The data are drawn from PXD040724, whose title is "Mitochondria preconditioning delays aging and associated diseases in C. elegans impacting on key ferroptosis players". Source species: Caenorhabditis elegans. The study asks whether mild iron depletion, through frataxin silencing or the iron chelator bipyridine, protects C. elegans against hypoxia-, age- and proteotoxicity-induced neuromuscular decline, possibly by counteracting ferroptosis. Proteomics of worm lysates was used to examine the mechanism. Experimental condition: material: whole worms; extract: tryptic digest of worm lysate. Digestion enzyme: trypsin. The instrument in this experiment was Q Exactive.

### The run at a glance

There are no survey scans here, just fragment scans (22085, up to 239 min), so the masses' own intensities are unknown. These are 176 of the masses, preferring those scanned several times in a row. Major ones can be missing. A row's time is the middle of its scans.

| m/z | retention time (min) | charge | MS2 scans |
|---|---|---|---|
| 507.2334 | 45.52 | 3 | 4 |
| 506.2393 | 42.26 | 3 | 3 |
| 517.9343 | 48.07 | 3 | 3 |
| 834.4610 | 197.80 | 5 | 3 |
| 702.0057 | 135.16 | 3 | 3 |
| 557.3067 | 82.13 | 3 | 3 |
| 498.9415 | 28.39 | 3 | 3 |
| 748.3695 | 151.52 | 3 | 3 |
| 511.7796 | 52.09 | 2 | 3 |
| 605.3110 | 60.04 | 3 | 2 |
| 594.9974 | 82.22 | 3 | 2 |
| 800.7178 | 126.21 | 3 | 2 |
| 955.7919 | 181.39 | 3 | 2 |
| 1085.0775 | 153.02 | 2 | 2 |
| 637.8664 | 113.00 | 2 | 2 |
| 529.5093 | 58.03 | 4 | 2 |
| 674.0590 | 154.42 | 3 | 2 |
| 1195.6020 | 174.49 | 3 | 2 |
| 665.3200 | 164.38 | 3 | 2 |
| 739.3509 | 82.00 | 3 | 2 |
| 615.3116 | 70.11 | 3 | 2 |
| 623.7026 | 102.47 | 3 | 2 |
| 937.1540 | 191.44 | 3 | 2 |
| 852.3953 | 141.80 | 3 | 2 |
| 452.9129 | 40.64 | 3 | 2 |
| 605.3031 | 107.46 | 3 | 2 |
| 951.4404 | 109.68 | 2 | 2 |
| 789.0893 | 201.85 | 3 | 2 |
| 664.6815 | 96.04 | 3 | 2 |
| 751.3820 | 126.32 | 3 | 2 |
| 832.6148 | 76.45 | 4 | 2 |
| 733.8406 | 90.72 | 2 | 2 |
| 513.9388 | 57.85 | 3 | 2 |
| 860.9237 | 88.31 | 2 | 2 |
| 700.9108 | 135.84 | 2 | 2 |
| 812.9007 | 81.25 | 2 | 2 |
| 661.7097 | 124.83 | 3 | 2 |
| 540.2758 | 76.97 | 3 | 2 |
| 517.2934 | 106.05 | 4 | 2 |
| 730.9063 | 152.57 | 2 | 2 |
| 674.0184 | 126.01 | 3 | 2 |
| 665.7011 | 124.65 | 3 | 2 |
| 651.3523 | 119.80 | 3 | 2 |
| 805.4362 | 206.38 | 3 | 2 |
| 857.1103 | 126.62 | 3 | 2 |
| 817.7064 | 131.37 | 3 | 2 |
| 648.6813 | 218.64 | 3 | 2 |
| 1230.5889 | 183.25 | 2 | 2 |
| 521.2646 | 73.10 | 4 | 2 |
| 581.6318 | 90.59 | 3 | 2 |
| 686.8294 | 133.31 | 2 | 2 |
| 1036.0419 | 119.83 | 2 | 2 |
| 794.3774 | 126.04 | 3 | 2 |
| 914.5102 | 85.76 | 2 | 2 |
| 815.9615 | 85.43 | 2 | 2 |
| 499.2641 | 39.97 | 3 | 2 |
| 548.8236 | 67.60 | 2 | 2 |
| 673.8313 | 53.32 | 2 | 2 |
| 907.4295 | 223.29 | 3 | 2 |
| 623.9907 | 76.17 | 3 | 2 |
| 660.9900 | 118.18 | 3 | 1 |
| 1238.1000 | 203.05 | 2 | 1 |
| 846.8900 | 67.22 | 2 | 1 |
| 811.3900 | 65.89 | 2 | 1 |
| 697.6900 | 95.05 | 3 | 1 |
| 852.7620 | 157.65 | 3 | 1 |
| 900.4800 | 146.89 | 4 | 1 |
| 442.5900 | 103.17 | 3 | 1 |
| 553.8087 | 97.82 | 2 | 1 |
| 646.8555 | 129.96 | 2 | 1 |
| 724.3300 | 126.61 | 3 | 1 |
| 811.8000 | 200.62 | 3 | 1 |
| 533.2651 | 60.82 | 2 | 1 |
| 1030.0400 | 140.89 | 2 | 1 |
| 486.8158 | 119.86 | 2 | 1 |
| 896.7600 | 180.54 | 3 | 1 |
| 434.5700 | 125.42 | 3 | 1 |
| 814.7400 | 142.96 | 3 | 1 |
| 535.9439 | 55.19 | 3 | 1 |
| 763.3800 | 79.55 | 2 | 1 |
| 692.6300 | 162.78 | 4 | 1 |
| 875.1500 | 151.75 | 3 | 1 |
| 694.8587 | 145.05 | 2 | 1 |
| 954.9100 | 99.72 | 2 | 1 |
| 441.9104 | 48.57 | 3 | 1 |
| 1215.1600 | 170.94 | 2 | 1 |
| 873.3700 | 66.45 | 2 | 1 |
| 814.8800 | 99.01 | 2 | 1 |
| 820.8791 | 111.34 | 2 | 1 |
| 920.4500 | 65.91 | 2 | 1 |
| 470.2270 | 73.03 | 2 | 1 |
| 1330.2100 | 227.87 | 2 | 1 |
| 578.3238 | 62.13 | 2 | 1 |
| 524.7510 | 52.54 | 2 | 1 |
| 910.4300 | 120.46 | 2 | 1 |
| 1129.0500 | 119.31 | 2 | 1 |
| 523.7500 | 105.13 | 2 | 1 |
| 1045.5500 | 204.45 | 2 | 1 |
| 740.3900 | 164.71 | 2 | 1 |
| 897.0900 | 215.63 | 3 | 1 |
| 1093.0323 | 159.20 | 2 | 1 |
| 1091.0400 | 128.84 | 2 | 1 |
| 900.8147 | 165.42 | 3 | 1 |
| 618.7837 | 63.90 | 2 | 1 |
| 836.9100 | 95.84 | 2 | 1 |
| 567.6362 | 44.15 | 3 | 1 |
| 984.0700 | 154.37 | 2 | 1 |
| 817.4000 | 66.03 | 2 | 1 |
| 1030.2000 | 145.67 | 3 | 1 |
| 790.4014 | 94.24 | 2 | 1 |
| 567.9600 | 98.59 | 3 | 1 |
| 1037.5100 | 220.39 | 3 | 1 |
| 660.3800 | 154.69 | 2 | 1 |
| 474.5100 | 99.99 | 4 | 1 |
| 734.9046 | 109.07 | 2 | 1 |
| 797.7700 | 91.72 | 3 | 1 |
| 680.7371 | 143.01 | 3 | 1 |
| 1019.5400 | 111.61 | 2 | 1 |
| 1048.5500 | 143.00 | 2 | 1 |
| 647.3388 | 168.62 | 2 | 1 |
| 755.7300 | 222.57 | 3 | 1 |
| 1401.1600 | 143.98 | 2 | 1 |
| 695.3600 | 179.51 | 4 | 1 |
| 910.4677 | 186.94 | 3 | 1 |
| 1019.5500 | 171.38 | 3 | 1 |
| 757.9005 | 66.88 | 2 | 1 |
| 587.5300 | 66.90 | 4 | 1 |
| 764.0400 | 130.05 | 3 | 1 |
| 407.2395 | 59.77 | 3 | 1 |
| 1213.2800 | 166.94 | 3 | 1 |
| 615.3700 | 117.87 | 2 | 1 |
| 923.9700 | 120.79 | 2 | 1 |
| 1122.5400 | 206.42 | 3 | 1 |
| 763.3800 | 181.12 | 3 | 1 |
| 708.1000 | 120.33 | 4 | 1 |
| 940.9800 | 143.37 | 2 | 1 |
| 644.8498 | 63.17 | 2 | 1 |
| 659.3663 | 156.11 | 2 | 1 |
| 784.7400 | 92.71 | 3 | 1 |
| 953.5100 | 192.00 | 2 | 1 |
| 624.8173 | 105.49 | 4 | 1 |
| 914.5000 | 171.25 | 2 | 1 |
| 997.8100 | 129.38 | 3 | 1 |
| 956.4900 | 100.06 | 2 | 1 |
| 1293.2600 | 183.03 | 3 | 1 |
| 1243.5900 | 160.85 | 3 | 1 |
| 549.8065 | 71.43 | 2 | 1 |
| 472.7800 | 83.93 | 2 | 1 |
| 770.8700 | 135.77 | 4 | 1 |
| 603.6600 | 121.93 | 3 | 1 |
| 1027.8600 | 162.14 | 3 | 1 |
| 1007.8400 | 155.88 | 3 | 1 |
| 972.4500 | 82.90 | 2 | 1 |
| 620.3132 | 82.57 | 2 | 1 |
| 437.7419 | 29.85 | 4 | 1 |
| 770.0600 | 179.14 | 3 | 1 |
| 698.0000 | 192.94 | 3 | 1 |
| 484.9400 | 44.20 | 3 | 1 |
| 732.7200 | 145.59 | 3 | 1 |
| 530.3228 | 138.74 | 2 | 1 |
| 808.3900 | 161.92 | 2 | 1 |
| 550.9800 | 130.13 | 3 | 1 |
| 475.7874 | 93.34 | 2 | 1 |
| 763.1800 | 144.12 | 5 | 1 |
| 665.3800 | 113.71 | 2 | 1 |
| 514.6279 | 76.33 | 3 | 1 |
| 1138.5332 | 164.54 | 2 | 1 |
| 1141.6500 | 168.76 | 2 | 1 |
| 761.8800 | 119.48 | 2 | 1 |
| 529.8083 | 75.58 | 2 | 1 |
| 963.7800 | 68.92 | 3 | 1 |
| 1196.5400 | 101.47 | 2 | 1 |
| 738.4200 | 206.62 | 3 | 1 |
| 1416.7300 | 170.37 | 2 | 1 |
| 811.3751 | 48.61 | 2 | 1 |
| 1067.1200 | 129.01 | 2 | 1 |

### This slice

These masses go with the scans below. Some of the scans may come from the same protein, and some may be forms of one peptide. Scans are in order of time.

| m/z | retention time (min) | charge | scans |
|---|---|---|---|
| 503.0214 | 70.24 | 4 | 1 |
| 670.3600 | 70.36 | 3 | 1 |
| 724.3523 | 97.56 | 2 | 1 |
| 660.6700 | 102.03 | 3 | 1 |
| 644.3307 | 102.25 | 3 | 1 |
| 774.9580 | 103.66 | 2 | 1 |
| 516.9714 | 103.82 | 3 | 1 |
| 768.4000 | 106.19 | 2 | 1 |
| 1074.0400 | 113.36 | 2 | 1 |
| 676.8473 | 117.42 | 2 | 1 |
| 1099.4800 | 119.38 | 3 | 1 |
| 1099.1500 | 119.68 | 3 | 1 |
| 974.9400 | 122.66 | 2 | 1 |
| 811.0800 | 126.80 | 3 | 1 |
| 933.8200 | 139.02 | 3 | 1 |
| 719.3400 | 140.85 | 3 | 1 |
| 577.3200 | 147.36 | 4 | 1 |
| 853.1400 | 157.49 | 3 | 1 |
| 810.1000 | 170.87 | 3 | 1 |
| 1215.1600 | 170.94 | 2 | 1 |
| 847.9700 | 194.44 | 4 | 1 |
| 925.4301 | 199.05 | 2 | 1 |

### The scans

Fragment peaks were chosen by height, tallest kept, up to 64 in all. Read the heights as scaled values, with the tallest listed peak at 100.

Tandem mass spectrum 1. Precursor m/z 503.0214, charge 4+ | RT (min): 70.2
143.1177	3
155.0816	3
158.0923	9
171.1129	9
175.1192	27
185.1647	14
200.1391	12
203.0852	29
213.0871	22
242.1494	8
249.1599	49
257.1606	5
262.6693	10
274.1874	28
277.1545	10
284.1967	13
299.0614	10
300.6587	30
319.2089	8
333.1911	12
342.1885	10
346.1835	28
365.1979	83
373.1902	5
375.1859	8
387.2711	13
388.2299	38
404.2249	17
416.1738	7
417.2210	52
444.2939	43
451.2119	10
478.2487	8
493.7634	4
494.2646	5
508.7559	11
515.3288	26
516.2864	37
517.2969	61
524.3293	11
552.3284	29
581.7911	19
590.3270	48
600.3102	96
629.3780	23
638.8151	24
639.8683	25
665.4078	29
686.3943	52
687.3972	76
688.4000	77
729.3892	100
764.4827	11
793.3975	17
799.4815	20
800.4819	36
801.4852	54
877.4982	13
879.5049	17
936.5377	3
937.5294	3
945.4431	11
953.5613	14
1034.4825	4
Leading candidate: ANRPILVDGKDVMPDVNR 0.99
Peak assignments:
mz,ion
175.1192,y(1)
388.2299,y(3)
600.3102,y(5)
300.6587,y(5)++
945.4431,y(8)
342.1885,b(3)
552.3284,b(5)
665.4078,b(6)
764.4827,b(7)
879.5049,b(8)
590.3270,b(11)++
639.8683,b(12)++
158.0923,a(2)
524.3293,a(5)

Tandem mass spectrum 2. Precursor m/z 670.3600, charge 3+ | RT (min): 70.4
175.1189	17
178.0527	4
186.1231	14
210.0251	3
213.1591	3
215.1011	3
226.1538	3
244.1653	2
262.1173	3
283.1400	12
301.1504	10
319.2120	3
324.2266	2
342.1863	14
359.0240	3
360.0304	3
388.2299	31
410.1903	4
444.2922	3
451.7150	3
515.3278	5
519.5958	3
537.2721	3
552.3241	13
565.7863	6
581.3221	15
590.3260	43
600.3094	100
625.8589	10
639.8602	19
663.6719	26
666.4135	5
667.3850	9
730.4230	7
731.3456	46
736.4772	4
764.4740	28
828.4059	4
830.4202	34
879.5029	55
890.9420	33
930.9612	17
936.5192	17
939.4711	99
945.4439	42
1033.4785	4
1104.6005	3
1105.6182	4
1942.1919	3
Same neutral mass as scan 1, at another charge and at about the same time. The peaks in common include that scan's b(7), b(8), b(11)++, b(12)++, y(1), y(3), y(5) and y(8).
Leading candidate: ANRPILVDGKDVMPDVNR 0.99
Peak assignments:
mz,ion
175.1189,y(1)
388.2299,y(3)
600.3094,y(5)
731.3456,y(6)
830.4202,y(7)
945.4439,y(8)
537.2721,y(9)++
565.7863,y(10)++
342.1863,b(3)
552.3241,b(5)
764.4740,b(7)
879.5029,b(8)
936.5192,b(9)
590.3260,b(11)++
639.8602,b(12)++
581.3221,b(11)-H2O++
736.4772,a(7)
186.1231,int(GK)
213.1591,int(LV)
215.1011,int(VD)
301.1504,int(DGK)
324.2266,int(PIL)

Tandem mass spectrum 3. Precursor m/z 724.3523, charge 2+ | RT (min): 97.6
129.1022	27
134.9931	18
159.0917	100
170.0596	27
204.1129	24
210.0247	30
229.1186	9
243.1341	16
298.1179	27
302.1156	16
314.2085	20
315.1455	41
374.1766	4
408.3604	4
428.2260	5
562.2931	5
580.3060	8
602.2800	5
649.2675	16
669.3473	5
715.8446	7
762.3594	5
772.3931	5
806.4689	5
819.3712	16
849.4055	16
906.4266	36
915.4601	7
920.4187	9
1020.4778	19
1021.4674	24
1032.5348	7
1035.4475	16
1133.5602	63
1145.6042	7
Leading candidate: WQLNGPGDEYIR 0.90
Peak assignments:
mz,ion
580.3060,y(4)
849.4055,y(7)
906.4266,y(8)
1020.4778,y(9)
1133.5602,y(10)
315.1455,b(2)
428.2260,b(3)
562.2931,y(4)-H2O
298.1179,b(2)-NH3
715.8446,p-NH3++
159.0917,immonium W
Probable co-eluting peptide: WDIDTGLAQC(+57.02)DR/2 at m/z 725.32, with y(5) 649.2675, y(7) 819.3712, y(8) 920.4187, y(9) 1035.4475

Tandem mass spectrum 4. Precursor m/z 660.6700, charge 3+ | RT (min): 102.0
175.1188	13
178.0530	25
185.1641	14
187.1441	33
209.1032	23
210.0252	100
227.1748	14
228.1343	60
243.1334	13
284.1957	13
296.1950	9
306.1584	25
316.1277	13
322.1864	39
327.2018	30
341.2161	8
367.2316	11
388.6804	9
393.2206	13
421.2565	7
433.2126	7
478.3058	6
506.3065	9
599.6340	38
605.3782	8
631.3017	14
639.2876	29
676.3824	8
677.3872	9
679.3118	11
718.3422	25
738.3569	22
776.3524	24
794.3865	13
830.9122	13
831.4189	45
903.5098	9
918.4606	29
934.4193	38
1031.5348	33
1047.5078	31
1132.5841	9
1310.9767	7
Leading candidate: ALHALVQEALGTHGFEMR 0.90
Peak assignments:
mz,ion
175.1188,y(1)
306.1584,y(2)
639.2876,y(5)
776.3524,y(6)
388.6804,y(6)++
934.4193,y(8)
1047.5078,y(9)
794.3865,y(14)++
322.1864,b(3)
393.2206,b(4)
506.3065,b(5)
605.3782,b(6)
209.1032,y(3)-H2O++
679.3118,y(12)-H2O++
284.1957,int(ALV)
341.2161,int(LVQ)
421.2565,int(HALV)

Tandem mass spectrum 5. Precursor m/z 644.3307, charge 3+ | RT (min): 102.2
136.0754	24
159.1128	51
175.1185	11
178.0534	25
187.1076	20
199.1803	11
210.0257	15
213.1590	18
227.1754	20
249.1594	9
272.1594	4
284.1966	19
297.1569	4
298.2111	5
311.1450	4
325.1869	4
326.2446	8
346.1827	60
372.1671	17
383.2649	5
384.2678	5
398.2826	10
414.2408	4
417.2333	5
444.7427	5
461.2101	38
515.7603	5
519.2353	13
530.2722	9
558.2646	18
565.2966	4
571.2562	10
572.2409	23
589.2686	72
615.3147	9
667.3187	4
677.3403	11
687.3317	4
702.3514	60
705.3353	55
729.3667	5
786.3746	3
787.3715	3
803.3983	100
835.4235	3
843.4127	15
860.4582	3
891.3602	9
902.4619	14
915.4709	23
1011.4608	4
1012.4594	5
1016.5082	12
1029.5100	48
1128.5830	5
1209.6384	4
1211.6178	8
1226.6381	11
Leading candidate: SVYAHFPINVTLQDGNR 0.99
Peak assignments:
mz,ion
175.1185,y(1)
346.1827,y(3)
461.2101,y(4)
589.2686,y(5)
702.3514,y(6)
803.3983,y(7)
902.4619,y(8)
1016.5082,y(9)
565.2966,y(10)++
1226.6381,y(11)
187.1076,b(2)
558.2646,b(5)
705.3353,b(6)
915.4709,b(8)
1029.5100,b(9)
1128.5830,b(10)
615.3147,b(11)++
571.2562,y(5)-H2O
572.2409,y(5)-NH3
786.3746,y(7)-NH3
687.3317,b(6)-H2O
1211.6178,b(11)-H2O
159.1128,a(2)
530.2722,a(5)
677.3403,a(6)
325.1869,int(PIN)
372.1671,int(YAH)
519.2353,int(YAHF)
136.0754,immonium Y

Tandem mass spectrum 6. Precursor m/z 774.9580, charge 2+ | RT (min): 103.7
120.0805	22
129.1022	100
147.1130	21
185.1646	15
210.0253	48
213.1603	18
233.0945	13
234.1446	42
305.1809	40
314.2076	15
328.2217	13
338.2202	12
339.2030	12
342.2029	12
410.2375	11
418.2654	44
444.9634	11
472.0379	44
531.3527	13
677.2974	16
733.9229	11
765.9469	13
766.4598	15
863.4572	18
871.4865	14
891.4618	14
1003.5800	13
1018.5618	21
Leading candidate: KLNAETTLFIIASK 0.90
Peak assignments:
mz,ion
147.1130,y(1)
234.1446,y(2)
305.1809,y(3)
418.2654,y(4)
531.3527,y(5)
871.4865,b(8)
1018.5618,b(9)
129.1022,y(1)-H2O
338.2202,b(3)-H2O
339.2030,b(3)-NH3
410.2375,b(4)-NH3
765.9469,p-H2O++
120.0805,immonium F

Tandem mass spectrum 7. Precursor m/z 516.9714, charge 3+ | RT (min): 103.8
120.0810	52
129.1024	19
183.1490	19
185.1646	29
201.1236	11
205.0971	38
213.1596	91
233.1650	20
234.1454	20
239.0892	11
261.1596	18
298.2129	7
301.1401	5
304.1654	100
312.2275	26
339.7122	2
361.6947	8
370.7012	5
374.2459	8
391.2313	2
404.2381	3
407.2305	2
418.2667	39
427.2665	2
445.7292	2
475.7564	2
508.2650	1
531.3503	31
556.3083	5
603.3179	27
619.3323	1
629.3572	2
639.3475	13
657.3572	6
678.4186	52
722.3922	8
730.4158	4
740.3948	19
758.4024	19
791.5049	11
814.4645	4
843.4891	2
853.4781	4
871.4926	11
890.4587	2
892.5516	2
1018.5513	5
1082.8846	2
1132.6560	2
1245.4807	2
Same neutral mass as scan 6, in a different charge state and at about the same time. Recurring here: scan 6's b(8), b(9), y(2), y(4) and y(5).
Leading candidate: KLNAETTLFIIASK 0.99
Peak assignments:
mz,ion
234.1454,y(2)
418.2667,y(4)
531.3503,y(5)
678.4186,y(6)
339.7122,y(6)++
791.5049,y(7)
892.5516,y(8)
427.2665,b(4)
556.3083,b(5)
657.3572,b(6)
758.4024,b(7)
871.4926,b(8)
1018.5513,b(9)
129.1024,y(1)-H2O
201.1236,y(4)-NH3++
639.3475,b(6)-H2O
740.3948,b(7)-H2O
370.7012,b(7)-H2O++
853.4781,b(8)-H2O
843.4891,a(8)
298.2129,int(IIA)
374.2459,int(LFI)
120.0810,immonium F

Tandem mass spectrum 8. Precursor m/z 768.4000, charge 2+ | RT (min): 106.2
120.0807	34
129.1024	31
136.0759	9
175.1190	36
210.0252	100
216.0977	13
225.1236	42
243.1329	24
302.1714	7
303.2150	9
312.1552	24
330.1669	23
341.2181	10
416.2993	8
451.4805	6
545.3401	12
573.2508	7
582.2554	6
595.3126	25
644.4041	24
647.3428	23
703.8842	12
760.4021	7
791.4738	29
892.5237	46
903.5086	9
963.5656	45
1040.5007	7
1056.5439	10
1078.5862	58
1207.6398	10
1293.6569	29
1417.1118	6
Leading candidate: (+42.01)-SLSQDATFVELKR 0.90
Peak assignments:
mz,ion
175.1190,y(1)
303.2150,y(2)
416.2993,y(3)
545.3401,y(4)
644.4041,y(5)
791.4738,y(6)
892.5237,y(7)
963.5656,y(8)
1078.5862,y(9)
1293.6569,y(11)
647.3428,y(11)++
703.8842,y(12)++
243.1329,b(2)
330.1669,b(3)
573.2508,b(5)
595.3126,y(10)-NH3++
225.1236,b(2)-H2O
312.1552,b(3)-H2O
302.1714,a(3)
216.0977,int(SQ)
120.0807,immonium F

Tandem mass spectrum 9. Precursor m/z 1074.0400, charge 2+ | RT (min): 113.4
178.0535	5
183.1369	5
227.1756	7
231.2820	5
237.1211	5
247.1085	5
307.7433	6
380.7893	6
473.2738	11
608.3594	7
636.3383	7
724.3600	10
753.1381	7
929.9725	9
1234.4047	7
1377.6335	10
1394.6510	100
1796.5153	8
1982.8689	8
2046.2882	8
Leading candidate: LLYTYVPSENSGVTFGANSK 0.60
Peak assignments:
mz,ion
724.3600,y(7)
1394.6510,y(14)
227.1756,b(2)
1377.6335,y(14)-NH3
473.2738,b(4)-H2O
636.3383,b(5)-H2O

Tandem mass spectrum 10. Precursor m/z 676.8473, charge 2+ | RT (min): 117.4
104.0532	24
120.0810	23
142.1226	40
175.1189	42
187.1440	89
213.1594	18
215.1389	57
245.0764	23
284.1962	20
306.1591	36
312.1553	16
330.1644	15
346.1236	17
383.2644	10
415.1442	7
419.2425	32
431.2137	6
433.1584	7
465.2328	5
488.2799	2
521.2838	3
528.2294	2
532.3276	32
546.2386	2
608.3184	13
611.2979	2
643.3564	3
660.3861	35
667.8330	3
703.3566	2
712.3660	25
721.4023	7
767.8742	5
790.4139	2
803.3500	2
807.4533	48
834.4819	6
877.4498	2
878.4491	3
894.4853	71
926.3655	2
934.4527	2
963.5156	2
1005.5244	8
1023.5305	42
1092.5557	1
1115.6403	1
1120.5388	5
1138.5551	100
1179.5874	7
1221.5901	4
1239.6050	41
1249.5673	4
Leading candidate: ITDESFQLLMR 0.99
Peak assignments:
mz,ion
175.1189,y(1)
306.1591,y(2)
419.2425,y(3)
532.3276,y(4)
660.3861,y(5)
807.4533,y(6)
894.4853,y(7)
1023.5305,y(8)
1138.5551,y(9)
1239.6050,y(10)
215.1389,b(2)
330.1644,b(3)
546.2386,b(5)
934.4527,b(8)
643.3564,y(5)-NH3
1005.5244,y(8)-H2O
1120.5388,y(9)-H2O
1221.5901,y(10)-H2O
611.2979,y(10)-H2O++
312.1553,b(3)-H2O
528.2294,b(5)-H2O
803.3500,b(7)-H2O
187.1440,a(2)
245.0764,int(DE)
346.1236,int(TDE)
433.1584,int(TDES)
104.0532,immonium M
120.0810,immonium F

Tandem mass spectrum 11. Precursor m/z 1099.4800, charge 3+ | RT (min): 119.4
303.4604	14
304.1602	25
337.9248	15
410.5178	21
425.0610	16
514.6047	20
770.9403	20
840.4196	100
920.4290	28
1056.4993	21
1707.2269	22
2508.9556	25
Leading candidate: KLDVDSFDPEQYDENDETVDTPGLGPDER isolated at M+1 0.30; alternatively KLDVDSFDPEQYDEN(+0.98)DETVDTPGLGPDER 0.25; alternatively KLDVDSFDPEQ(+0.98)YDENDETVDTPGLGPDER 0.05
Either deamidation, or the instrument picked a heavier isotope.
Peak assignments (first sequence):
mz,ion
304.1602,y(2)
840.4196,y(8)
1056.4993,y(10)
920.4290,b(8)

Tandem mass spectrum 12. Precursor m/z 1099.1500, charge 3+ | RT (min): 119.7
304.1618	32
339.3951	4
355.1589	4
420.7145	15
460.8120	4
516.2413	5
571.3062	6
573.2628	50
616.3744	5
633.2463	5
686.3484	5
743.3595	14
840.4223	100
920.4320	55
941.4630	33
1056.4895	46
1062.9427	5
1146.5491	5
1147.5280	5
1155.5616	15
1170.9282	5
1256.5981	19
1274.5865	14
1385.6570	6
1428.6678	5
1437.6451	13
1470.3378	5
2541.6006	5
Leading candidate: KLDVDSFDPEQYDENDETVDTPGLGPDER 0.99
Peak assignments:
mz,ion
304.1618,y(2)
516.2413,y(4)
573.2628,y(5)
686.3484,y(6)
743.3595,y(7)
840.4223,y(8)
420.7145,y(8)++
941.4630,y(9)
1056.4895,y(10)
1155.5616,y(11)
1256.5981,y(12)
1385.6570,y(13)
571.3062,b(5)
920.4320,b(8)
1146.5491,b(10)
1274.5865,b(11)
1437.6451,b(12)
355.1589,int(PEQ)
633.2463,int(PEQYD)

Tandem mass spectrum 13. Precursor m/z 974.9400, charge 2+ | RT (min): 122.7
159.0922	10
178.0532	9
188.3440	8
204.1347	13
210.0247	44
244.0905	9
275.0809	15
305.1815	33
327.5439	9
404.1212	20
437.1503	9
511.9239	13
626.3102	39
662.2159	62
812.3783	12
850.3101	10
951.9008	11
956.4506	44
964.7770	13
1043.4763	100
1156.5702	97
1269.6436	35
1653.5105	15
Leading candidate: EFC(+57.02)NEIISGSWTGYTGK 0.99
Peak assignments:
mz,ion
204.1347,y(2)
305.1815,y(3)
626.3102,y(6)
812.3783,y(7)
956.4506,y(9)
1043.4763,y(10)
1156.5702,y(11)
1269.6436,y(12)
437.1503,b(3)
662.2159,b(5)-H2O
244.0905,int(NE)
275.0809,int(C(+57.02)N)
404.1212,int(C(+57.02)NE)
159.0922,immonium W

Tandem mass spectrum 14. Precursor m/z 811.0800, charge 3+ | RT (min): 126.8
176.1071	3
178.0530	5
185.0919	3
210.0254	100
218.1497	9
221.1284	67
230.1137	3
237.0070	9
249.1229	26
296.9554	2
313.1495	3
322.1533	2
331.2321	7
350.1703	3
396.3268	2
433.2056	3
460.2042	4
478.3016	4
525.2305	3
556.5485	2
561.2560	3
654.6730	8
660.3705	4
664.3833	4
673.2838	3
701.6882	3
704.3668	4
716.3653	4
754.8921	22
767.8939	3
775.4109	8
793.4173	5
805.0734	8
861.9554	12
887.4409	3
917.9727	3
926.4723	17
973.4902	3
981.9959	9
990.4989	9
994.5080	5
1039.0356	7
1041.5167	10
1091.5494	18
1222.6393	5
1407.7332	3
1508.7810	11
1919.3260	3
Leading candidate: TFTTQETITNAETAKEWFLAK isolated at M+1 0.99
Peak assignments:
mz,ion
218.1497,y(2)
331.2321,y(3)
478.3016,y(4)
664.3833,y(5)
793.4173,y(6)
1222.6393,y(10)
1407.7332,y(12)
704.3668,y(12)++
1508.7810,y(13)
754.8921,y(13)++
861.9554,y(15)++
926.4723,y(16)++
990.4989,y(17)++
1091.5494,y(19)++
249.1229,b(2)
350.1703,b(3)
775.4109,y(6)-H2O
917.9727,y(16)-NH3++
981.9959,y(17)-NH3++
433.2056,b(4)-H2O
561.2560,b(5)-H2O
221.1284,a(2)
805.0734,p-NH3+++
230.1137,int(TQ)
460.2042,int(TTQE)

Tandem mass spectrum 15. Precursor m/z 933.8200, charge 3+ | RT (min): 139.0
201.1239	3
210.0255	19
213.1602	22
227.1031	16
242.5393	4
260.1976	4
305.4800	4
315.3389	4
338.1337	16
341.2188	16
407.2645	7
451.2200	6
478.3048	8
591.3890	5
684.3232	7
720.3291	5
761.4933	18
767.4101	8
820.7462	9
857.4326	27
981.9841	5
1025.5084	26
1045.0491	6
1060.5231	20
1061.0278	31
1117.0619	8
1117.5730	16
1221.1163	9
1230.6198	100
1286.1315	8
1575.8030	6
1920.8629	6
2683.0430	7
Leading candidate: VIQPELASADTVTSHDASTN(+0.98)GLIAFIK 0.80
Peak assignments:
mz,ion
260.1976,y(2)
407.2645,y(3)
478.3048,y(4)
591.3890,y(5)
761.4933,y(7)
1575.8030,y(15)
1060.5231,y(21)++
1117.0619,y(22)++
213.1602,b(2)
341.2188,b(3)
1221.1163,y(24)-H2O++
1061.0278,y(21)++ 13C
1117.5730,y(22)++ 13C

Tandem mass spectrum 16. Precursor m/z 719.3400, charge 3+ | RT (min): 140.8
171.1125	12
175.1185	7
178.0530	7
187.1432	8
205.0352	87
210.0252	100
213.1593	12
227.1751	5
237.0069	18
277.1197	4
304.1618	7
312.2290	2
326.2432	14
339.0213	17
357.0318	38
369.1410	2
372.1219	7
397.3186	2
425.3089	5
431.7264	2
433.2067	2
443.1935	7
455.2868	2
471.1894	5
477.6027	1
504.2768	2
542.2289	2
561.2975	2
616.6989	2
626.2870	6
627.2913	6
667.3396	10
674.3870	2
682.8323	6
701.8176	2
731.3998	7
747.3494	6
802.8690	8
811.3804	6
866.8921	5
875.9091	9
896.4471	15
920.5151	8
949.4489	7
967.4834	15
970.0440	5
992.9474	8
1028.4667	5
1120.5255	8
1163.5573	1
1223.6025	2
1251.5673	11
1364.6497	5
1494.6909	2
Leading candidate: VASFEQEIMEEMGIKEER isolated at M+1 0.99
Peak assignments:
mz,ion
175.1185,y(1)
304.1618,y(2)
433.2067,y(3)
561.2975,y(4)
674.3870,y(5)
731.3998,y(6)
431.7264,y(7)++
1120.5255,y(9)
1251.5673,y(10)
626.2870,y(10)++
1364.6497,y(11)
682.8323,y(11)++
747.3494,y(12)++
811.3804,y(13)++
875.9091,y(14)++
949.4489,y(15)++
992.9474,y(16)++
1028.4667,y(17)++
171.1125,b(2)
802.8690,y(13)-NH3++
866.8921,y(14)-H2O++

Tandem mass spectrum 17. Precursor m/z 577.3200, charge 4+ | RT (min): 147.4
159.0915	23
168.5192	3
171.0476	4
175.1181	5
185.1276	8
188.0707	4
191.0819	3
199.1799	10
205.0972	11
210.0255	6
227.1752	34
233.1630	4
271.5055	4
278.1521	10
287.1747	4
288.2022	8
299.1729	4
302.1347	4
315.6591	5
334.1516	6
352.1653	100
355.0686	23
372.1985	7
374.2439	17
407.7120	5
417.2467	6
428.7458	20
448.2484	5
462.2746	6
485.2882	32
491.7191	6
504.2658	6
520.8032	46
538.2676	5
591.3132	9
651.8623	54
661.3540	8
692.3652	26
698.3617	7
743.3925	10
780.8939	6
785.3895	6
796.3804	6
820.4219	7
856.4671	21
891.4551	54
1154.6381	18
Leading candidate: GGLHHQILLANFLAQTEALMK isolated at M+1 0.98
Peak assignments:
mz,ion
278.1521,y(2)
462.2746,y(4)
591.3132,y(5)
692.3652,y(6)
820.4219,y(7)
891.4551,y(8)
315.6591,b(6)++
743.3925,b(7)
372.1985,b(7)++
856.4671,b(8)
428.7458,b(8)++
485.2882,b(9)++
520.8032,b(10)++
1154.6381,b(11)
299.1729,int(LAN)
302.1347,int(TEA)

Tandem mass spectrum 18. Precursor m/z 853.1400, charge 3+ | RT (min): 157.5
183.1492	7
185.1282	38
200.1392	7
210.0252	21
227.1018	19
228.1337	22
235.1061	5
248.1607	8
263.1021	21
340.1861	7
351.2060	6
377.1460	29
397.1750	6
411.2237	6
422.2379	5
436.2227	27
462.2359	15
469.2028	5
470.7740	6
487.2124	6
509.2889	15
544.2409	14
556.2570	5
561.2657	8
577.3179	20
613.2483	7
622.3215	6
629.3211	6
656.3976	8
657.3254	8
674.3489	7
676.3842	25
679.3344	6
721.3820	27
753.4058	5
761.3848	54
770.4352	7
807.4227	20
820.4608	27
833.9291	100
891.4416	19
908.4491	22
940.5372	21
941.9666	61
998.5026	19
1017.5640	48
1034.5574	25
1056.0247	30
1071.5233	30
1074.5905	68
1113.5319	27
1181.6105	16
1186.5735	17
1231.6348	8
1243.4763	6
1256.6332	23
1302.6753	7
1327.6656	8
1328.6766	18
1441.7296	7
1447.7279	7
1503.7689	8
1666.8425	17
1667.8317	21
Leading candidate: KITDVVNIGIGGSDLGPLMVTESLK isolated at M+1 0.90
Peak assignments:
mz,ion
577.3179,y(5)
676.3842,y(6)
807.4227,y(7)
1017.5640,y(9)
509.2889,y(9)++
1074.5905,y(10)
1302.6753,y(12)
1503.7689,y(15)
656.3976,b(6)
770.4352,b(7)
940.5372,b(9)
470.7740,b(9)++
753.4058,b(7)-NH3
228.1337,int(GIG)

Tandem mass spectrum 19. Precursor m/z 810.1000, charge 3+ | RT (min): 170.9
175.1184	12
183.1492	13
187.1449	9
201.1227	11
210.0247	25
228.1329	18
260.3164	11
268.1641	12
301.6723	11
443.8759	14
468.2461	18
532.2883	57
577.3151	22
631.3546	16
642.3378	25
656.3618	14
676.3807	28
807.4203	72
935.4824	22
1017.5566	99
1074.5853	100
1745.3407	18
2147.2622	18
Leading candidate: ITDVVNIGIGGSDLGPLMVTESLK 0.90
Peak assignments:
mz,ion
577.3151,y(5)
676.3807,y(6)
807.4203,y(7)
1017.5566,y(9)
1074.5853,y(10)
642.3378,b(6)
187.1449,a(2)
201.1227,int(VT)
228.1329,int(NI)
268.1641,int(LGP)

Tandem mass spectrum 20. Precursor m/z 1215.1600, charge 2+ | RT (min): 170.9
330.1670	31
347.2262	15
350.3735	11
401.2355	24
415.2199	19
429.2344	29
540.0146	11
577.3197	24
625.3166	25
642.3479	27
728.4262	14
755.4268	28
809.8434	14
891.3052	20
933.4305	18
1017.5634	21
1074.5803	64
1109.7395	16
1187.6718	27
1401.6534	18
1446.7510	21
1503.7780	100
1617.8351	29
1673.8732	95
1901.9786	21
Leading candidate: ITDVVNIGIGGSDLGPLMVTESLK isolated at M+1 0.90
Peak assignments:
mz,ion
347.2262,y(3)
577.3197,y(5)
1017.5634,y(9)
1074.5803,y(10)
1187.6718,y(11)
1446.7510,y(14)
1503.7780,y(15)
1673.8732,y(17)
330.1670,b(3)
429.2344,b(4)
642.3479,b(6)
755.4268,b(7)
625.3166,b(6)-NH3
415.2199,int(TDVV)

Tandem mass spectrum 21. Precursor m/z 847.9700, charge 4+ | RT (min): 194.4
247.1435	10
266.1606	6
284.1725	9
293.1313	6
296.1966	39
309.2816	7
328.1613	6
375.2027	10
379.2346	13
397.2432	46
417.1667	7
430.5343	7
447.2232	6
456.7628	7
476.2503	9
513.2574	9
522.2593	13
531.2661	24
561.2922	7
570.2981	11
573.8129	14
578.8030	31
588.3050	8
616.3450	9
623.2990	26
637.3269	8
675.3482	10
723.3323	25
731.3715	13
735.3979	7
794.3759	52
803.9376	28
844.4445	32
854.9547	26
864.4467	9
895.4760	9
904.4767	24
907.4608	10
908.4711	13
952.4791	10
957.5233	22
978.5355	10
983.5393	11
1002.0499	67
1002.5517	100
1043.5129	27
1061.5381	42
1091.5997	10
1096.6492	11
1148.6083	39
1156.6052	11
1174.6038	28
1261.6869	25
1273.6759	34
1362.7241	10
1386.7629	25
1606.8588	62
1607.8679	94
Leading candidate: VFEGNKPTTSIVLPVVTPFTLGALIAFYEHK 0.99
Peak assignments:
mz,ion
284.1725,y(2)
723.3323,y(5)
794.3759,y(6)
907.4608,y(7)
1091.5997,y(9)
1148.6083,y(10)
1261.6869,y(11)
1362.7241,y(12)
1606.8588,y(14)
803.9376,y(14)++
1002.0499,y(18)++
247.1435,b(2)
675.3482,b(6)
1061.5381,b(10)
531.2661,b(10)++
1174.6038,b(11)
1273.6759,b(12)
1386.7629,b(13)
266.1606,y(2)-H2O
1002.5517,y(8)-H2O
895.4760,y(16)-NH3++
1043.5129,b(10)-H2O
522.2593,b(10)-H2O++
1156.6052,b(11)-H2O
578.8030,b(11)-H2O++
296.1966,int(PVV)
397.2432,int(PVVT)
447.2232,int(TPFT)
1607.8679,y(14) 13C

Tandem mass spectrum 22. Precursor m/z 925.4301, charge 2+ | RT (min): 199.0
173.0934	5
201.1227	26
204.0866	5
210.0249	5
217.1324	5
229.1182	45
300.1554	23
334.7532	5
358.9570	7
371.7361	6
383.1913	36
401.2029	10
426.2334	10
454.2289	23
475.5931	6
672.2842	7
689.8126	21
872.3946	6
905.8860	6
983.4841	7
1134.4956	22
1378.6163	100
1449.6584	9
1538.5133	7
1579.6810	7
Leading candidate: DLATAPFFDSLC(+57.02)SMFK 0.90
Peak assignments:
mz,ion
672.2842,y(5)
872.3946,y(7)
1134.4956,y(9)
1378.6163,y(11)
689.8126,y(11)++
1449.6584,y(12)
229.1182,b(2)
300.1554,b(3)
401.2029,b(4)
383.1913,b(4)-H2O
454.2289,b(5)-H2O
201.1227,a(2)
173.0934,int(AT)

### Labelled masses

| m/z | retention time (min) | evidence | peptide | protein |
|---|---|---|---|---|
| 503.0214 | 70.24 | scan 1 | ANRPILVDGKDVMPDVNR | gpi-1 |
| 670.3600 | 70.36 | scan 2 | ANRPILVDGKDVMPDVNR | gpi-1 |
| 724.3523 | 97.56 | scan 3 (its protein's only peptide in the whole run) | WQLNGPGDEYIR | mrpl-24 (rests on one peptide) |
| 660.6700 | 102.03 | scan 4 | ALHALVQEALGTHGFEMR | alh-13 |
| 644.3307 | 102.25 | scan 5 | SVYAHFPINVTLQDGNR | rpl-9 |
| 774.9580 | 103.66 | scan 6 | KLNAETTLFIIASK | gpi-1 |
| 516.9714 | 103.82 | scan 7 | KLNAETTLFIIASK | gpi-1 |
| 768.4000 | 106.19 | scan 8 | (+42.01)-SLSQDATFVELKR | gpi-1 |
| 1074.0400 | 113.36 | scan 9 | LLYTYVPSENSGVTFGANSK (uncertain) | alh-13, if the peptide is right |
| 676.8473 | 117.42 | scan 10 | ITDESFQLLMR | gpi-1 |
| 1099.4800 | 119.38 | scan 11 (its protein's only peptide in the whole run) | KLDVDSFDPEQYDENDETVDTPGLGPDER isolated at M+1 (only a guess) | arx-7, if the peptide is right (rests on one peptide) |
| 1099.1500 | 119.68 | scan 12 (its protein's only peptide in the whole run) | KLDVDSFDPEQYDENDETVDTPGLGPDER | arx-7 (rests on one peptide) |
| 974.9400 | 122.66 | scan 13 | EFC(+57.02)NEIISGSWTGYTGK | gpi-1 |
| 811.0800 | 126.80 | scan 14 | TFTTQETITNAETAKEWFLAK isolated at M+1 | gpi-1 |
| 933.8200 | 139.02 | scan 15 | VIQPELASADTVTSHDASTN(+0.98)GLIAFIK (uncertain) | gpi-1, if the peptide is right |
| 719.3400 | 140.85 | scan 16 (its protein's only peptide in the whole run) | VASFEQEIMEEMGIKEER isolated at M+1 | mrpl-24 (rests on one peptide) |
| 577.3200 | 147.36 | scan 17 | GGLHHQILLANFLAQTEALMK isolated at M+1 | gpi-1 |
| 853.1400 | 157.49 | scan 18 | KITDVVNIGIGGSDLGPLMVTESLK isolated at M+1 | gpi-1 |
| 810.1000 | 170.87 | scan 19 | ITDVVNIGIGGSDLGPLMVTESLK | gpi-1 |
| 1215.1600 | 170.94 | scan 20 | ITDVVNIGIGGSDLGPLMVTESLK isolated at M+1 | gpi-1 |
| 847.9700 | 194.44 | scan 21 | VFEGNKPTTSIVLPVVTPFTLGALIAFYEHK | gpi-1 |
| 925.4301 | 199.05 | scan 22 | DLATAPFFDSLC(+57.02)SMFK | alh-13 |

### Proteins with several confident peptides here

- Scans 1, 2, 6, 7, 8, 10, 13, 14, 17, 18, 19, 20 and 21: 10 peptides of Glucose-6-phosphate isomerase (gpi-1, Q7K707). These scans cover residues 37-49, 94-104, 141-158, 165-206, 231-265, 451-471 and 500-530 of its 586 residues. Scan 15 may belong here too.
- Scans 3 and 16: 2 peptides of Large ribosomal subunit protein uL24m (mrpl-24, P91353). These scans cover residues 193-204 and 253-270 of its 278 residues.
- Scans 4 and 22: 2 peptides of Probable delta-1-pyrroline-5-carboxylate synthase (alh-13, P54889). These scans cover residues 509-526 and 619-634 of its 802 residues. Scan 9 may belong here too.